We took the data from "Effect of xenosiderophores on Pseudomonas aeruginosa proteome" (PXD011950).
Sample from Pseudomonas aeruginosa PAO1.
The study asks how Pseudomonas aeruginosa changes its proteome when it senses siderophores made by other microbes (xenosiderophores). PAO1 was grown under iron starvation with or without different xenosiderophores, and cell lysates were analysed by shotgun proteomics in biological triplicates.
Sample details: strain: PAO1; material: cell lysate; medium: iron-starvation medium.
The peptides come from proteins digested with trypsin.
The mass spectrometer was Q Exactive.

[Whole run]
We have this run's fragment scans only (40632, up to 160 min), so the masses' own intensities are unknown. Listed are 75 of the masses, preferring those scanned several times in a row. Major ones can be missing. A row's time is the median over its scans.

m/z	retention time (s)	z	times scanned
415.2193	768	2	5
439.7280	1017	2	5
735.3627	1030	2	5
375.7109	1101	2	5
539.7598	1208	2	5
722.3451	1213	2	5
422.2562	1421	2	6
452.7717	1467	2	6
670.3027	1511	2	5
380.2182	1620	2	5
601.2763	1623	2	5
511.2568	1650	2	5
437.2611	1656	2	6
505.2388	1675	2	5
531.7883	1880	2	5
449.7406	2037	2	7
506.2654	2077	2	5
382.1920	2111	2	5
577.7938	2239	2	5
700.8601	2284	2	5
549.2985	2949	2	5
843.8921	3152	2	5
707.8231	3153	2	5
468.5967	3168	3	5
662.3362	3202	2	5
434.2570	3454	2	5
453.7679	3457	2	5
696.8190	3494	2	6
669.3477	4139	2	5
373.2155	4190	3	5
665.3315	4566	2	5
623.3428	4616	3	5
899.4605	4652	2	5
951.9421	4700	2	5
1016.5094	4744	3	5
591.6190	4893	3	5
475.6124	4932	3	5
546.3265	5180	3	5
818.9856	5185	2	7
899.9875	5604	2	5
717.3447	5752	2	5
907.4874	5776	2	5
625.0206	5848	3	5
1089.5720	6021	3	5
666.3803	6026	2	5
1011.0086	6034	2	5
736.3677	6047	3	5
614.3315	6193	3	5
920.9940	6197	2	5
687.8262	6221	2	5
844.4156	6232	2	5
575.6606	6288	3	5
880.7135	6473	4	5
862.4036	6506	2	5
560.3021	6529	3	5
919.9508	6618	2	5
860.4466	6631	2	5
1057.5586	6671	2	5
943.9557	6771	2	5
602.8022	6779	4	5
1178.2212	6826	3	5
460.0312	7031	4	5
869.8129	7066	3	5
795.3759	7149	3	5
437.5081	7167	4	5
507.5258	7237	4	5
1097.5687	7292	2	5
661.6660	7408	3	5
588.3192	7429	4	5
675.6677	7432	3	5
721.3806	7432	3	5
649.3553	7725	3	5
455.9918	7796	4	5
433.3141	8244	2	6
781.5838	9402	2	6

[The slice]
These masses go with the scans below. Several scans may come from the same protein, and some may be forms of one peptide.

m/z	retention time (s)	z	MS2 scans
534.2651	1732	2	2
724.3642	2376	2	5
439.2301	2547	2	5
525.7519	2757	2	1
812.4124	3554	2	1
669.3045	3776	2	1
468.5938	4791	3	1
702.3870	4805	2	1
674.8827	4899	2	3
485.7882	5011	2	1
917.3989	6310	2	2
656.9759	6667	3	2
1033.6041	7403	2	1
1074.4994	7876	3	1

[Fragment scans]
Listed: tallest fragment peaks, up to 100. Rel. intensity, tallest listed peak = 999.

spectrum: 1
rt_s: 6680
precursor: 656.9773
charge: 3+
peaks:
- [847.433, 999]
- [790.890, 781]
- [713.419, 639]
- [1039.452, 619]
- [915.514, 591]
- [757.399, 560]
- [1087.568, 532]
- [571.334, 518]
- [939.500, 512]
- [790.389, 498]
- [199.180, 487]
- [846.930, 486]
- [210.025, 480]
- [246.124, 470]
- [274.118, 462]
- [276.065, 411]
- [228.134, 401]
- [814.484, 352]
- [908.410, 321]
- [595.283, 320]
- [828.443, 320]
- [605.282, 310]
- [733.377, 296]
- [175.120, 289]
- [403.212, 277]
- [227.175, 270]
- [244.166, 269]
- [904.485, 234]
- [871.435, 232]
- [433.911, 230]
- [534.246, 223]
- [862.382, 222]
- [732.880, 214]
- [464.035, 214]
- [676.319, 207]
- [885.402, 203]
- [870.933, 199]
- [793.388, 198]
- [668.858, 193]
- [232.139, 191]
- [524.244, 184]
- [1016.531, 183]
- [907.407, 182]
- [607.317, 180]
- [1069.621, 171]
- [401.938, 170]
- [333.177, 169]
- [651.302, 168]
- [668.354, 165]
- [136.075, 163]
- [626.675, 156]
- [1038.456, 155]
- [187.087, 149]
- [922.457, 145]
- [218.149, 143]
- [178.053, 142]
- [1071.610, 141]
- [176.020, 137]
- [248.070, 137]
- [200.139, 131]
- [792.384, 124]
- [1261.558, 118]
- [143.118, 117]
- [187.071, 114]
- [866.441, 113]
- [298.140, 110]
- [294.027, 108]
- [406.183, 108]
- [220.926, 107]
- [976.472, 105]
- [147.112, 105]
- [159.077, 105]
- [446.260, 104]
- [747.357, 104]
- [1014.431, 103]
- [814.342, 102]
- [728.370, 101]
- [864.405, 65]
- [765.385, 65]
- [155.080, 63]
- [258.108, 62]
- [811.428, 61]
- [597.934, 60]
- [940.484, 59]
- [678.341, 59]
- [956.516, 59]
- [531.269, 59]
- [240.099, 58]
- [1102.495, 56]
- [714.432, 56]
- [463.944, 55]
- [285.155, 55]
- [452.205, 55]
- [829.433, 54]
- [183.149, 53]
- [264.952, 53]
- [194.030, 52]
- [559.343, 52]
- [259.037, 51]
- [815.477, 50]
Top hit: no peptide assigned

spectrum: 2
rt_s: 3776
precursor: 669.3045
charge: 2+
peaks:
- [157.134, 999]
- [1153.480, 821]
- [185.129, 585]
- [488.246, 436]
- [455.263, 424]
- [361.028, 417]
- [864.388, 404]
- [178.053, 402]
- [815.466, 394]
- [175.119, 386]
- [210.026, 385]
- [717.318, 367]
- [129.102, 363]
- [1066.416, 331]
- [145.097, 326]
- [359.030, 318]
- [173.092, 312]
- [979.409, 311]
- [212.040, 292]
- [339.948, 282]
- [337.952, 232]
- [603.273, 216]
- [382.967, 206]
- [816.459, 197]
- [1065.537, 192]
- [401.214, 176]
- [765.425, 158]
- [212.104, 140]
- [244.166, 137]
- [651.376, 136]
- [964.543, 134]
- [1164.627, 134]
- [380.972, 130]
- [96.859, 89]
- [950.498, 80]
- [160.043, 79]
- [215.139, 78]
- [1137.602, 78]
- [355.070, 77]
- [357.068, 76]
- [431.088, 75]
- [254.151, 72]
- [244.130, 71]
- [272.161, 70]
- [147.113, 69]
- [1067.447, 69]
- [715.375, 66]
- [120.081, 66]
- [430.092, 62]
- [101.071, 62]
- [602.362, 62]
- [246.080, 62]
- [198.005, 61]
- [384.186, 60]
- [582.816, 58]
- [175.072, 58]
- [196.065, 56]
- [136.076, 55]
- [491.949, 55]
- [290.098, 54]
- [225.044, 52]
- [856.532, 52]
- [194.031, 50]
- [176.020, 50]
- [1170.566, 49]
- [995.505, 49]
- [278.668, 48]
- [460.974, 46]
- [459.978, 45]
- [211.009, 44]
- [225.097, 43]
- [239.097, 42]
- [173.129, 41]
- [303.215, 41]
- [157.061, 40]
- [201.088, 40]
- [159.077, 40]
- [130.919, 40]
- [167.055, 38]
Top hit: ALSSDFNDSPER
Conf.: high
From: 3-oxoacyl-[acyl-carrier-protein] synthase 2 (fabF2, Q9I3X1)
Ions assigned:
* 120.081 = imm(F)
* 157.134 = a2
* 175.119 = y1
* 185.129 = b2
* 244.166 = a3
* 254.151 = b3-H2O
* 272.161 = b3
* 290.098 = int. SSD
* 384.186 = y3-NH3
* 401.214 = y3
* 488.246 = y4
* 603.273 = y5
* 717.318 = y6
* 864.388 = y7
* 979.409 = y8
* 1153.480 = y10

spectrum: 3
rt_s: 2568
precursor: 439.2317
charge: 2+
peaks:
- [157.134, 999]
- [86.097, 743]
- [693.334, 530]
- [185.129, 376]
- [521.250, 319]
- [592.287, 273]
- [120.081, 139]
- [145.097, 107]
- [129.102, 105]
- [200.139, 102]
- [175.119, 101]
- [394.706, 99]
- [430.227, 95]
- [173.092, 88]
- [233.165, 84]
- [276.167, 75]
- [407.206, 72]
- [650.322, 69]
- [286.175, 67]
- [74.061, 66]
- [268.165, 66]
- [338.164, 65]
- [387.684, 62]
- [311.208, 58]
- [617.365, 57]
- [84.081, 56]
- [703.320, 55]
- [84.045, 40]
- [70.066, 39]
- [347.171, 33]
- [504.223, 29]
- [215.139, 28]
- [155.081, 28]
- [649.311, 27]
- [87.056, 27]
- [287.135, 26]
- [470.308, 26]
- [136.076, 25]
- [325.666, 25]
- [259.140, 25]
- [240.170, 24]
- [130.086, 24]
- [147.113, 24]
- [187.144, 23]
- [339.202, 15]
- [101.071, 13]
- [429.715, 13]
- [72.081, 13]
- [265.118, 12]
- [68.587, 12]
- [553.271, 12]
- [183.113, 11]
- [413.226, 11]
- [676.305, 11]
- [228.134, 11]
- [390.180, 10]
Top hit: ALTANMTR
Conf.: high
From: Transcriptional regulatory protein PmpR (pmpR, Q51423)
Ions assigned:
* 74.061 = imm(T)
* 86.097 = imm(L/I)
* 87.056 = imm(N)
* 145.097 = int. TA-CO
* 155.081 = int. TA-H2O
* 157.134 = a2
* 173.092 = int. TA
* 175.119 = y1
* 185.129 = b2
* 187.144 = int. LT-CO
* 215.139 = int. LT
* 259.140 = y2-NH3
* 268.165 = b3-H2O
* 276.167 = y2
* 286.175 = b3
* 287.135 = int. TAN
* 338.164 = y6-H2O(2+)
* 339.202 = b4-H2O
* 347.171 = y6(2+)
* 390.180 = y3-NH3
* 394.706 = y7-H2O(2+)
* 407.206 = y3
* 430.227 = precursor-H2O(2+)
* 504.223 = y4-NH3
* 521.250 = y4
* 592.287 = y5
* 676.305 = y6-NH3
* 693.334 = y6

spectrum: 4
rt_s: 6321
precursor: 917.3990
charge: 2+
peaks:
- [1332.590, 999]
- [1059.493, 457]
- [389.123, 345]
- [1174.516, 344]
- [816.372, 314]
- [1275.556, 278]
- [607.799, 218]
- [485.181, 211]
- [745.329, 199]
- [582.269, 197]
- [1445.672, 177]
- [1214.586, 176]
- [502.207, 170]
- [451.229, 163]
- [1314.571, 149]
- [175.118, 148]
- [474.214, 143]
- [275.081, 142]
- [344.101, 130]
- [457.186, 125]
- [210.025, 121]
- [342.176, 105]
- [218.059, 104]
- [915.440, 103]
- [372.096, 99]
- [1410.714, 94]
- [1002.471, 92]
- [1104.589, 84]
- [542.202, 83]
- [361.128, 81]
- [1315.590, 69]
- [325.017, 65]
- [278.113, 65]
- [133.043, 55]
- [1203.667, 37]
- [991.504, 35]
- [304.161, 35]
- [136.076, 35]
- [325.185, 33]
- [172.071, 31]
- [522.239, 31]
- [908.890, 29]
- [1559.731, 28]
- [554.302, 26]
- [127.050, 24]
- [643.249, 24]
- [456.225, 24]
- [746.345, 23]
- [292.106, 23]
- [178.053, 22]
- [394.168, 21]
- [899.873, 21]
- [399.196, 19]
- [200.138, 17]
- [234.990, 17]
Top hit: C(+57.02)GGNLGTDGSVAYMFER
Conf.: high
From: Transcriptional regulatory protein PmpR (pmpR, Q51423)
Ions assigned:
* 133.043 = a1
* 136.076 = imm(Y)
* 172.071 = int. GN
* 175.118 = y1
* 218.059 = b2
* 275.081 = b3
* 304.161 = y2
* 342.176 = int. GGNL
* 361.128 = a4
* 372.096 = b4-NH3
* 389.123 = b4
* 451.229 = y3
* 474.214 = a5
* 485.181 = b5-NH3
* 502.207 = b5
* 542.202 = b6-NH3
* 582.269 = y4
* 643.249 = b7-NH3
* 745.329 = y5
* 816.372 = y6
* 908.890 = precursor-NH3(2+)
* 915.440 = y7
* 1002.471 = y8
* 1059.493 = y9
* 1174.516 = y10
* 1275.556 = y11
* 1314.571 = y12-H2O
* 1332.590 = y12
* 1445.672 = y13
Probable co-eluting peptide: GGYFPVPPVDHDHEIR (2+), giving b3 278.113, y4 554.302, y10 1214.586, y12 1410.714

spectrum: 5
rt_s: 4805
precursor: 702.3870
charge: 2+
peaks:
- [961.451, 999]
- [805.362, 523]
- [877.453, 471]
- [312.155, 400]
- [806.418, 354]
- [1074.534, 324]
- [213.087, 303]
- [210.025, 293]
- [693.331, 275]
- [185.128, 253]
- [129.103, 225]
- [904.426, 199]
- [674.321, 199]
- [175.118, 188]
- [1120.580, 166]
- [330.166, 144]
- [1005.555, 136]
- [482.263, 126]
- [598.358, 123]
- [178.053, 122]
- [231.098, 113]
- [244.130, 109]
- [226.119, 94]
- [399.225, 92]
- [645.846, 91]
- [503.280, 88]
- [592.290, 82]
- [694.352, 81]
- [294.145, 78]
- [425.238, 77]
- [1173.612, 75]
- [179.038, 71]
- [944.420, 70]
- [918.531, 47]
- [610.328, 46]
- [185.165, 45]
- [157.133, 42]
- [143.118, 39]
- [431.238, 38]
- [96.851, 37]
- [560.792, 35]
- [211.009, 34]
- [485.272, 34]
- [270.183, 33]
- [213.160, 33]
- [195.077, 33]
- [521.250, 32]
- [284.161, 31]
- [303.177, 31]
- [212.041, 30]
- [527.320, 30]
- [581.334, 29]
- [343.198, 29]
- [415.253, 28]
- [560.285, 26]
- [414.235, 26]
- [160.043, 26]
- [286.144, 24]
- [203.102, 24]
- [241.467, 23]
Relative to scan 3, this peptide measures about 526.31 Da heavier. Recurring here: scan 3's y1, y4, y5 and y6. Moved by the same mass, divided by the ion's charge: scan 3's y6(2+) to 610.328 (y11(2+) here).
Top hit: LAVDKALTANMTR
Conf.: high
From: Transcriptional regulatory protein PmpR (pmpR, Q51423)
Ions assigned:
* 157.133 = a2
* 175.118 = y1
* 185.128 = b2
* 343.198 = int. VDK
* 399.225 = b4
* 414.235 = int. AVDK
* 503.280 = y9(2+)
* 521.250 = y4
* 527.320 = b5
* 560.792 = y10(2+)
* 581.334 = b6-NH3
* 592.290 = y5
* 598.358 = b6
* 610.328 = y11(2+)
* 645.846 = y12(2+)
* 693.331 = y6
* 806.418 = y7
* 877.453 = y8
* 1005.555 = y9
* 1120.580 = y10
Probable co-eluting peptide: ETVLGVMNEQQR (2+), giving b2 231.098, y2 303.177, b3 330.166, y3 431.238, y5 674.321, y6 805.362, y7 904.426, y8 961.451, y9 1074.534, y10 1173.612

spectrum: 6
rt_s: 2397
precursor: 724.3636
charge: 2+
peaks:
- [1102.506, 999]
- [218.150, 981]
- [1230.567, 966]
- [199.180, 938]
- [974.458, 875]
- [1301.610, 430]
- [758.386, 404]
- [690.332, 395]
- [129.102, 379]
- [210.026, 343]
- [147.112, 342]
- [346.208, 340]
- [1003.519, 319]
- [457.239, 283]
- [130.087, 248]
Top hit: IIMREDSEQQAK
Conf.: fairly high
From: serine O-acetyltransferase (cysE, Q9HXI6)
Ions assigned:
* 129.102 = y1-H2O
* 130.087 = y1-NH3
* 147.112 = y1
* 199.180 = a2
* 218.150 = y2
* 346.208 = y3
* 457.239 = y4-NH3
* 690.332 = y6
* 758.386 = b6
* 974.458 = b8
* 1102.506 = b9
* 1230.567 = b10
* 1301.610 = b11

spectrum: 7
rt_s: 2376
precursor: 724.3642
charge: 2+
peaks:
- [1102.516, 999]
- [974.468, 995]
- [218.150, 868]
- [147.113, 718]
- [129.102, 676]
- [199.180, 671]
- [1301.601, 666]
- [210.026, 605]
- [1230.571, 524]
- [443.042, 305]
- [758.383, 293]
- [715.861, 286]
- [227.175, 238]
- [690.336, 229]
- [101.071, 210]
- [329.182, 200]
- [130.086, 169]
Same precursor as scan 6 and at about the same time. Recurring here: that scan's b6, b8, b9, b10, b11, y1, y2 and y6.
Top hit: IIMREDSEQQAK
Conf.: high
From: serine O-acetyltransferase (cysE, Q9HXI6)
Ions assigned:
* 101.071 = imm(Q)
* 129.102 = y1-H2O
* 130.086 = y1-NH3
* 147.113 = y1
* 199.180 = a2
* 218.150 = y2
* 227.175 = b2
* 329.182 = y3-NH3
* 690.336 = y6
* 715.861 = precursor-NH3(2+)
* 758.383 = b6
* 974.468 = b8
* 1102.516 = b9
* 1230.571 = b10
* 1301.601 = b11

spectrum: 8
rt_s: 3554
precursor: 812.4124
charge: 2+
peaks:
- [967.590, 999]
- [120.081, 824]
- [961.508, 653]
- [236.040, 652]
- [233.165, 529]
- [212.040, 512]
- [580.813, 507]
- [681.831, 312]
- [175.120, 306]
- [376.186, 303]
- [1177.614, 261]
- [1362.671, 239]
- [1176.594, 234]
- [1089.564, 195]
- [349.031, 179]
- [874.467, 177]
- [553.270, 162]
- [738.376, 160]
Top hit: FLDASQSNTDKQLR as its M+1 isotope
Conf.: high
From: ATP-dependent lipid A-core flippase (msbA, Q9HUG8)
Ions assigned:
* 120.081 = imm(F)
* 175.120 = y1
* 233.165 = a2
* 376.186 = b3
* 681.831 = y12(2+)
* 738.376 = y13(2+)
* 874.467 = y7
* 961.508 = y8
* 1089.564 = y9
* 1176.594 = y10
* 1362.671 = y12

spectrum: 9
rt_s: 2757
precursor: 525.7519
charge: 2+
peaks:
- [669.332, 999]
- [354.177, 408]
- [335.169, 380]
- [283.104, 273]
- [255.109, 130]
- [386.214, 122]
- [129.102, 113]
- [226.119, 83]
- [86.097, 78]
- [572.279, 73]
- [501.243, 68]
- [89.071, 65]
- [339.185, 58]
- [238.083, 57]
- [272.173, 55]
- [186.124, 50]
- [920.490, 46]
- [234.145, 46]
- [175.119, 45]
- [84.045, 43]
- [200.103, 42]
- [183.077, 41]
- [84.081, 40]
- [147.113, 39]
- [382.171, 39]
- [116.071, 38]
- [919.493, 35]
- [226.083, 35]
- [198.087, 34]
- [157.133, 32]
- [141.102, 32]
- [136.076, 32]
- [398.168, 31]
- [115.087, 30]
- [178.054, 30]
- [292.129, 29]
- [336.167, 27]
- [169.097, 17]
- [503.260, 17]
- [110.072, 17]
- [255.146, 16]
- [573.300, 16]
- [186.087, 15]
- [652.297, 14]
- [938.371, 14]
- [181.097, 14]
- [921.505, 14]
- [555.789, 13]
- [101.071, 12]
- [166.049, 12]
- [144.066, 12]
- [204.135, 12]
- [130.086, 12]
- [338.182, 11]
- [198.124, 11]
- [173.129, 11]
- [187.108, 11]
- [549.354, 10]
Top hit: (-17.03)-QGGGVPADNPR
Conf.: high
From: Transcriptional regulatory protein PmpR (pmpR, Q51423)
Ions assigned:
* 84.045 = a1
* 101.071 = imm(Q)
* 141.102 = int. PA-CO
* 169.097 = int. PA
* 175.119 = y1
* 198.087 = a3
* 226.083 = b3
* 255.109 = a4
* 255.146 = y2-NH3
* 272.173 = y2
* 283.104 = b4
* 335.169 = y6(2+)
* 354.177 = a5
* 382.171 = b5
* 386.214 = y3
* 398.168 = int. PADN
* 501.243 = y4
* 572.279 = y5
* 669.332 = y6

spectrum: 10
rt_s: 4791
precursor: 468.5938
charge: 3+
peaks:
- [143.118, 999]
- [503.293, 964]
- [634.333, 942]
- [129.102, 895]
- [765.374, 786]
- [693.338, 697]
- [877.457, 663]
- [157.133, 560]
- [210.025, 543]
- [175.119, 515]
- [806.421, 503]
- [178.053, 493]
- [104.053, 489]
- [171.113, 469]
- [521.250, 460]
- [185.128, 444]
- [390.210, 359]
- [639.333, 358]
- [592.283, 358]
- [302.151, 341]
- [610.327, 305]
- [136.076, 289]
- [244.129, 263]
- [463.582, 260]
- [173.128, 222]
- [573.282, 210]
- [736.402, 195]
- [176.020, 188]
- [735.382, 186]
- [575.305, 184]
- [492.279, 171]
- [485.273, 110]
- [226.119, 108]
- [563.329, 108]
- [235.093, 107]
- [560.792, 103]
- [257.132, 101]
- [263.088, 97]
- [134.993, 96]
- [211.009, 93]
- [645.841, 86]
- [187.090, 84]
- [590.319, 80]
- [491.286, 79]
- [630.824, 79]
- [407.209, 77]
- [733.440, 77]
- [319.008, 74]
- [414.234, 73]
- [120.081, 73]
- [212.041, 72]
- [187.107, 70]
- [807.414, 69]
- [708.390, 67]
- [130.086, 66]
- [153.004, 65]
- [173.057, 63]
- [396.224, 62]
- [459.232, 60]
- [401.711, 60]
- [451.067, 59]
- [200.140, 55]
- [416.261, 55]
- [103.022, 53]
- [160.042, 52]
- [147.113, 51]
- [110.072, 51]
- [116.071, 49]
The same neutral mass as scan 5, in a different charge state and at about the same time. Recurring here: that scan's y4, y5, y6, y7, y8, y10(2+), y11(2+) and y12(2+).
Top hit: LAVDKALTANMTR
Conf.: high
From: Transcriptional regulatory protein PmpR (pmpR, Q51423)
Ions assigned:
* 104.053 = imm(M)
* 157.133 = a2
* 175.119 = y1
* 185.128 = b2
* 407.209 = y3
* 414.234 = int. AVDK
* 521.250 = y4
* 560.792 = y10(2+)
* 592.283 = y5
* 610.327 = y11(2+)
* 645.841 = y12(2+)
* 693.338 = y6
* 806.421 = y7
* 877.457 = y8

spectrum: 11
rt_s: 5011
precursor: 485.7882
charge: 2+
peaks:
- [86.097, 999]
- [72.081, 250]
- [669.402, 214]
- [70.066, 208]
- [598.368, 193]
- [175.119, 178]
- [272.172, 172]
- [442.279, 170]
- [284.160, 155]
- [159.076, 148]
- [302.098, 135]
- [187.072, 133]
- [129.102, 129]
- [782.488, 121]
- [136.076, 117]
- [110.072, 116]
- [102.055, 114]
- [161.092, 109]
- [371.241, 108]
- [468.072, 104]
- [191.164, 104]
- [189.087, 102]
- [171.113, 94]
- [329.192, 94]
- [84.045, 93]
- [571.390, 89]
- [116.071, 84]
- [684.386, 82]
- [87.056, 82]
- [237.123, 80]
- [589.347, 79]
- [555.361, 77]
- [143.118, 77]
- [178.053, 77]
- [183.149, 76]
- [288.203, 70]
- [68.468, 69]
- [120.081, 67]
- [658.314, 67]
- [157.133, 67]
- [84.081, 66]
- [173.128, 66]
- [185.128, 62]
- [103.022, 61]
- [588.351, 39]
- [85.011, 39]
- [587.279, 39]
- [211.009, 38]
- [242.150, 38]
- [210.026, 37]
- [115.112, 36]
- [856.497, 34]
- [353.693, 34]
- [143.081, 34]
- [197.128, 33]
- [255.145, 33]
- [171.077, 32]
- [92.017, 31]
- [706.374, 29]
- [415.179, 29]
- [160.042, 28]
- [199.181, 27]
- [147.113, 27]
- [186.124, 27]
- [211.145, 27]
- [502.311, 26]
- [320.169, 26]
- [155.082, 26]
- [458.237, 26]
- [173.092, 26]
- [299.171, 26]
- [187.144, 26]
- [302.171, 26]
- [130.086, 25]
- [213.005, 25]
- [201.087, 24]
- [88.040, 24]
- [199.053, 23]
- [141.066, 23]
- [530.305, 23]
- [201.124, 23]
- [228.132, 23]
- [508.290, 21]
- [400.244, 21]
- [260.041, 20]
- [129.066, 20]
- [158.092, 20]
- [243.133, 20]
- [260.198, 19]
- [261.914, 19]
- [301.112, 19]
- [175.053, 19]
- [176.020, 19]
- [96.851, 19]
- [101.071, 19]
Top hit: STLANLVPR
Conf.: high
From: ATP-dependent lipid A-core flippase (msbA, Q9HUG8)
Ions assigned:
* 70.066 = imm(P)
* 72.081 = imm(V)
* 86.097 = imm(L/I)
* 87.056 = imm(N)
* 157.133 = int. LA-CO
* 158.092 = y1-NH3
* 161.092 = a2
* 171.077 = b2-H2O
* 175.119 = y1
* 185.128 = int. LA
* 189.087 = b2
* 197.128 = int. VP
* 228.132 = int. NL
* 255.145 = y2-NH3
* 272.172 = y2
* 284.160 = b3-H2O
* 299.171 = int. LAN
* 302.171 = b3
* 371.241 = y3
* 598.368 = y5
* 669.402 = y6
* 782.488 = y7

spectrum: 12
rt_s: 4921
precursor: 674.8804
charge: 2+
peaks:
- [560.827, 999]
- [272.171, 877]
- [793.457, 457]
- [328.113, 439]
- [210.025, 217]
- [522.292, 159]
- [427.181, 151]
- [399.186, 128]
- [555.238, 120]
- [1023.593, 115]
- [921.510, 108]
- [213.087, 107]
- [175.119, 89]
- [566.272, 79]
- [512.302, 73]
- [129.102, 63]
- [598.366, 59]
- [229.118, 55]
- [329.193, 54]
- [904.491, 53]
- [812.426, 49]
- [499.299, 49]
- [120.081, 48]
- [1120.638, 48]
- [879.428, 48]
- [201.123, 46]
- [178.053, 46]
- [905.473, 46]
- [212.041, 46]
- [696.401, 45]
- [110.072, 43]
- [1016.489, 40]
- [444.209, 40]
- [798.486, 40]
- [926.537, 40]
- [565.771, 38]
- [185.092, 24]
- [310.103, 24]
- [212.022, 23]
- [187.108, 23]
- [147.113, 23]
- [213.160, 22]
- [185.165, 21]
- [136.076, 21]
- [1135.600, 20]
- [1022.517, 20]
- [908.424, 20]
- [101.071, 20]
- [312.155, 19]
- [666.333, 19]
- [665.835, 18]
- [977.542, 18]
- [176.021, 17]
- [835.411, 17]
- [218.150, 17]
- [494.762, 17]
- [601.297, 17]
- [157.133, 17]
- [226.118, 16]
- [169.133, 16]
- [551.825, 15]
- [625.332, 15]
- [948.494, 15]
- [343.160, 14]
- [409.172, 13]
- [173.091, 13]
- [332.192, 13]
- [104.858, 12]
Top hit: EVPPGATVVGIPGR
Conf.: high
From: serine O-acetyltransferase (cysE, Q9HXI6)
Ions assigned:
* 175.119 = y1
* 201.123 = a2
* 226.118 = int. PGA
* 229.118 = b2
* 329.193 = y3
* 499.299 = y5
* 512.302 = y11(2+)
* 551.825 = y12-H2O(2+)
* 560.827 = y12(2+)
* 598.366 = y6
* 798.486 = y8
* 926.537 = y10
* 1023.593 = y11
* 1120.638 = y12
Probable co-eluting peptide: DPDVQPPVLDPR (2+), giving b2 213.087, y2 272.171, b3 328.113, b4 427.181, b5 555.238, y6 696.401, y7 793.457, y8 921.510

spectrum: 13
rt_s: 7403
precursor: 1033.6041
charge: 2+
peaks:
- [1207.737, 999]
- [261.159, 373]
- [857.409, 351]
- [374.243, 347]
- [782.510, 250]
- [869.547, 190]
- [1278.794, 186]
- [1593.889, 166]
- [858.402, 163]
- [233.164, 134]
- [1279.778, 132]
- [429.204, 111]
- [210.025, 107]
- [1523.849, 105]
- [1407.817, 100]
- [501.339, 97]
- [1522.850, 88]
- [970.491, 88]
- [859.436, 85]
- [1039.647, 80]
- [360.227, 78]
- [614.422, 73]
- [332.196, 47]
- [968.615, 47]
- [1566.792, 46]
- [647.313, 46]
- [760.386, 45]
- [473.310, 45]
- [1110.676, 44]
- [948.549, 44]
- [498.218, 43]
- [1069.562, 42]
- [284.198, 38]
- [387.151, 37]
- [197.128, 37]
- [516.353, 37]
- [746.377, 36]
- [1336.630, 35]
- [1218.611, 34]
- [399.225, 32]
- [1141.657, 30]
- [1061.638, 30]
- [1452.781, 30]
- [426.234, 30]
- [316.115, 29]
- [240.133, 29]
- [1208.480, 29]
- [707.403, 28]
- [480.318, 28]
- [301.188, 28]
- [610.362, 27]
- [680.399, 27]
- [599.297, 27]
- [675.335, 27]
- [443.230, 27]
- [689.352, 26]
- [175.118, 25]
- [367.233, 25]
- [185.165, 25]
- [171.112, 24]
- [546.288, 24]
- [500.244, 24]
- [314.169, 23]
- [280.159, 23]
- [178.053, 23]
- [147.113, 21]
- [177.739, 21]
Top hit: LFLVADEAPAAVSPALGLALK
Conf.: high
From: HTH-type transcriptional regulator ArgR (argR, G3XCU2)
Ions assigned:
* 147.113 = y1
* 171.112 = int. VA
* 233.164 = a2
* 240.133 = int. APA
* 261.159 = b2
* 284.198 = int. LVA
* 316.115 = int. ADE
* 360.227 = int. FLV
* 374.243 = b3
* 387.151 = int. ADEA
* 399.225 = int. LVAD
* 426.234 = int. PAAVS
* 473.310 = b4
* 501.339 = y5
* 614.422 = y6
* 782.510 = y8
* 869.547 = y9
* 968.615 = y10
* 1039.647 = y11
* 1110.676 = y12
* 1207.737 = y13
* 1407.817 = y15
* 1452.781 = b15
* 1522.850 = y16
* 1523.849 = y16 M+1
* 1593.889 = y17

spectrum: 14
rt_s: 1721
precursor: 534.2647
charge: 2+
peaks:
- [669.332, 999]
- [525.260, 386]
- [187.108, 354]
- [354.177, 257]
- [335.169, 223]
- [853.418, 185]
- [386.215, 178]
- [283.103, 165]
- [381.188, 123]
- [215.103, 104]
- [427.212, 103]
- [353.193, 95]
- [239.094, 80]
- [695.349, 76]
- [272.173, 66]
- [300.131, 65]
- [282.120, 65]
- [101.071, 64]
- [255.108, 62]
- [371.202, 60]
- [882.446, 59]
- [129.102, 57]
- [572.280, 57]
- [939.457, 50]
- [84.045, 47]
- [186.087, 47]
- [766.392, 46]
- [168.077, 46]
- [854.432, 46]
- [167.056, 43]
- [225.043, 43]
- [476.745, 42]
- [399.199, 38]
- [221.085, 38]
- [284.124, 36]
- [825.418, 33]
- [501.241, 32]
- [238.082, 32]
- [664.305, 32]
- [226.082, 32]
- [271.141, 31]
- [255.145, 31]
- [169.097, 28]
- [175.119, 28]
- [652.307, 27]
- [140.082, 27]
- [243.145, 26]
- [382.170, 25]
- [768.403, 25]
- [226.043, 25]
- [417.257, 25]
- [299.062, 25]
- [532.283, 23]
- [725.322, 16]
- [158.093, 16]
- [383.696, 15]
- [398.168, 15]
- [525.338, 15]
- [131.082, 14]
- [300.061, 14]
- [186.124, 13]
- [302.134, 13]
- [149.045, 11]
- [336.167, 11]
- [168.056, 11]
Compared with scan 9, the neutral mass is about 17.03 Da heavier. Recurring here: that scan's y1, y2, y3, y4, y5, y6 and y6(2+). Shifted by that mass: scan 9's b4 to 300.131, b5 to 399.199.
Top hit: QGGGVPADNPR
Conf.: high
From: Transcriptional regulatory protein PmpR (pmpR, Q51423)
Ions assigned:
* 84.045 = imm(Q-NH3)
* 101.071 = a1
* 158.093 = a2
* 168.077 = b2-H2O
* 169.097 = int. PA
* 175.119 = y1
* 186.087 = b2
* 226.082 = b3-NH3
* 255.145 = y2-NH3
* 271.141 = int. GGGV
* 272.173 = y2
* 282.120 = b4-H2O
* 283.103 = b4-NH3
* 284.124 = int. PAD
* 300.131 = b4
* 335.169 = y6(2+)
* 371.202 = a5
* 381.188 = b5-H2O
* 382.170 = b5-NH3
* 386.215 = y3
* 398.168 = int. PADN
* 399.199 = b5
* 501.241 = y4
* 525.260 = precursor-H2O(2+)
* 572.280 = y5
* 652.307 = y6-NH3
* 664.305 = b8-H2O
* 669.332 = y6
* 768.403 = y7
* 825.418 = y8
* 882.446 = y9
* 939.457 = y10

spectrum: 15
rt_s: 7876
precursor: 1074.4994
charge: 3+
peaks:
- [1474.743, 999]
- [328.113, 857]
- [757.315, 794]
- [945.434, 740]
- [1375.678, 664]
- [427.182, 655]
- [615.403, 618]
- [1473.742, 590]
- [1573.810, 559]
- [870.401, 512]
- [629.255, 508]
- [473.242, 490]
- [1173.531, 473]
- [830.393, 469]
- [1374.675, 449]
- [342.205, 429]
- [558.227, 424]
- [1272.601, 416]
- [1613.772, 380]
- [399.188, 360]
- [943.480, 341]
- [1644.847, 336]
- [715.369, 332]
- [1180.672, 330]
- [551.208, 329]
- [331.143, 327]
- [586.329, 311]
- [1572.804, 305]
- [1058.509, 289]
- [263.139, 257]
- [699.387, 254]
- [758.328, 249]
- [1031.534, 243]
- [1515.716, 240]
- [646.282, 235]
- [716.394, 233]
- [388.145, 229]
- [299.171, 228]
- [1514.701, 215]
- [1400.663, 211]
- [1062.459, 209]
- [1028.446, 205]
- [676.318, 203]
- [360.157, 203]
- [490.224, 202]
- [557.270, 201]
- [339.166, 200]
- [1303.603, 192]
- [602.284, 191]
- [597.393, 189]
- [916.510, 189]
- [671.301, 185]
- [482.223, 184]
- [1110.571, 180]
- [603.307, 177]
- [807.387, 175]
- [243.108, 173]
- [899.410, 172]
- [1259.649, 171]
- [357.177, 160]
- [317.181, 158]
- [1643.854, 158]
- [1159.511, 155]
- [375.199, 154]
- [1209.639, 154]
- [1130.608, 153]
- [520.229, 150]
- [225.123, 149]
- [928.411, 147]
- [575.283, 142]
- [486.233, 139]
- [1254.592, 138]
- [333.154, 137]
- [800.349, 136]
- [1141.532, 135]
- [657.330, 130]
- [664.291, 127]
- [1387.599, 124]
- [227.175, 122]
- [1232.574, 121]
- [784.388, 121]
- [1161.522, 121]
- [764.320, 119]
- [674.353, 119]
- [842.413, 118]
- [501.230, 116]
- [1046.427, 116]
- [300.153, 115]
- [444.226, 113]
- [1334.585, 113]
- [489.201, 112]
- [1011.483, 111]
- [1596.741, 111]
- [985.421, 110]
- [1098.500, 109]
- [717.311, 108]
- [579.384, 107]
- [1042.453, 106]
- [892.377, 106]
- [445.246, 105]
Top hit: LIDMLEDLDDVQNVYSNADIPDDVMAQLG
Conf.: fairly high
From: Transcriptional regulatory protein PmpR (pmpR, Q51423)
Ions assigned:
* 227.175 = b2
* 299.171 = y3-H2O
* 300.153 = y3-NH3
* 317.181 = y3
* 328.113 = int. PDD
* 331.143 = int. MAQ
* 342.205 = b3
* 360.157 = int. IDM
* 388.145 = int. SNAD
* 427.182 = int. PDDV
* 444.226 = int. MAQL
* 445.246 = a4
* 473.242 = b4
* 489.201 = int. DMLE
* 586.329 = b5
* 629.255 = int. PDDVMA
* 715.369 = b6
* 830.393 = b7
* 928.411 = y9-NH3
* 943.480 = b8
* 945.434 = y9
* 1058.509 = b9
* 1173.531 = b10
* 1254.592 = b11-H2O
* 1272.601 = b11
* 1400.663 = b12
* 1514.701 = b13
* 1515.716 = b13 M+1
* 1596.741 = b14-NH3
* 1613.772 = b14
Probable co-eluting peptide: ELNFAVVDEVDSILIDEAR (2+), giving b3 357.177, y3 375.199, y4 490.224, b5 575.283, y5 603.307, b6 674.353, y6 716.394, y8 916.510, y9 1031.534, y10 1130.608, y11 1259.649, y12 1374.675, y13 1473.742, y14 1572.804, y15 1643.854

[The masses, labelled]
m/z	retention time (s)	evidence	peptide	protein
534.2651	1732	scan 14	QGGGVPADNPR	pmpR
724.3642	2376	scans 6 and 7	IIMREDSEQQAK	cysE
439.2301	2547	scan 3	ALTANMTR	pmpR
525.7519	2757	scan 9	(-17.03)-QGGGVPADNPR	pmpR
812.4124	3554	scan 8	FLDASQSNTDKQLR as its M+1 isotope	msbA
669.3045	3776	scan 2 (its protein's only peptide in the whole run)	ALSSDFNDSPER	fabF2 (rests on one peptide)
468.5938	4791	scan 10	LAVDKALTANMTR	pmpR
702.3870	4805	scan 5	LAVDKALTANMTR	pmpR
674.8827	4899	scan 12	EVPPGATVVGIPGR	cysE
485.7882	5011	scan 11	STLANLVPR	msbA
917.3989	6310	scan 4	C(+57.02)GGNLGTDGSVAYMFER	pmpR
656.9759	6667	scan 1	unknown	-
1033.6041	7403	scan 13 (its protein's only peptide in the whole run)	LFLVADEAPAAVSPALGLALK	argR (rests on one peptide)
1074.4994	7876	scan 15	LIDMLEDLDDVQNVYSNADIPDDVMAQLG	pmpR

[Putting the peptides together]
- Scans 3, 4, 5, 9, 10, 14 and 15: 5 peptides of Transcriptional regulatory protein PmpR (pmpR, Q51423). These scans cover residues 38-48, 51-63, 120-136 and 220-248 of its 248 residues.
- Scans 6, 7 and 12: 2 peptides of serine O-acetyltransferase (cysE, Q9HXI6). These scans cover residues 153-178 of its 258 residues.
- Scans 8 and 11: 2 peptides of ATP-dependent lipid A-core flippase (msbA, Q9HUG8). These scans cover residues 246-259 and 397-405 of its 603 residues.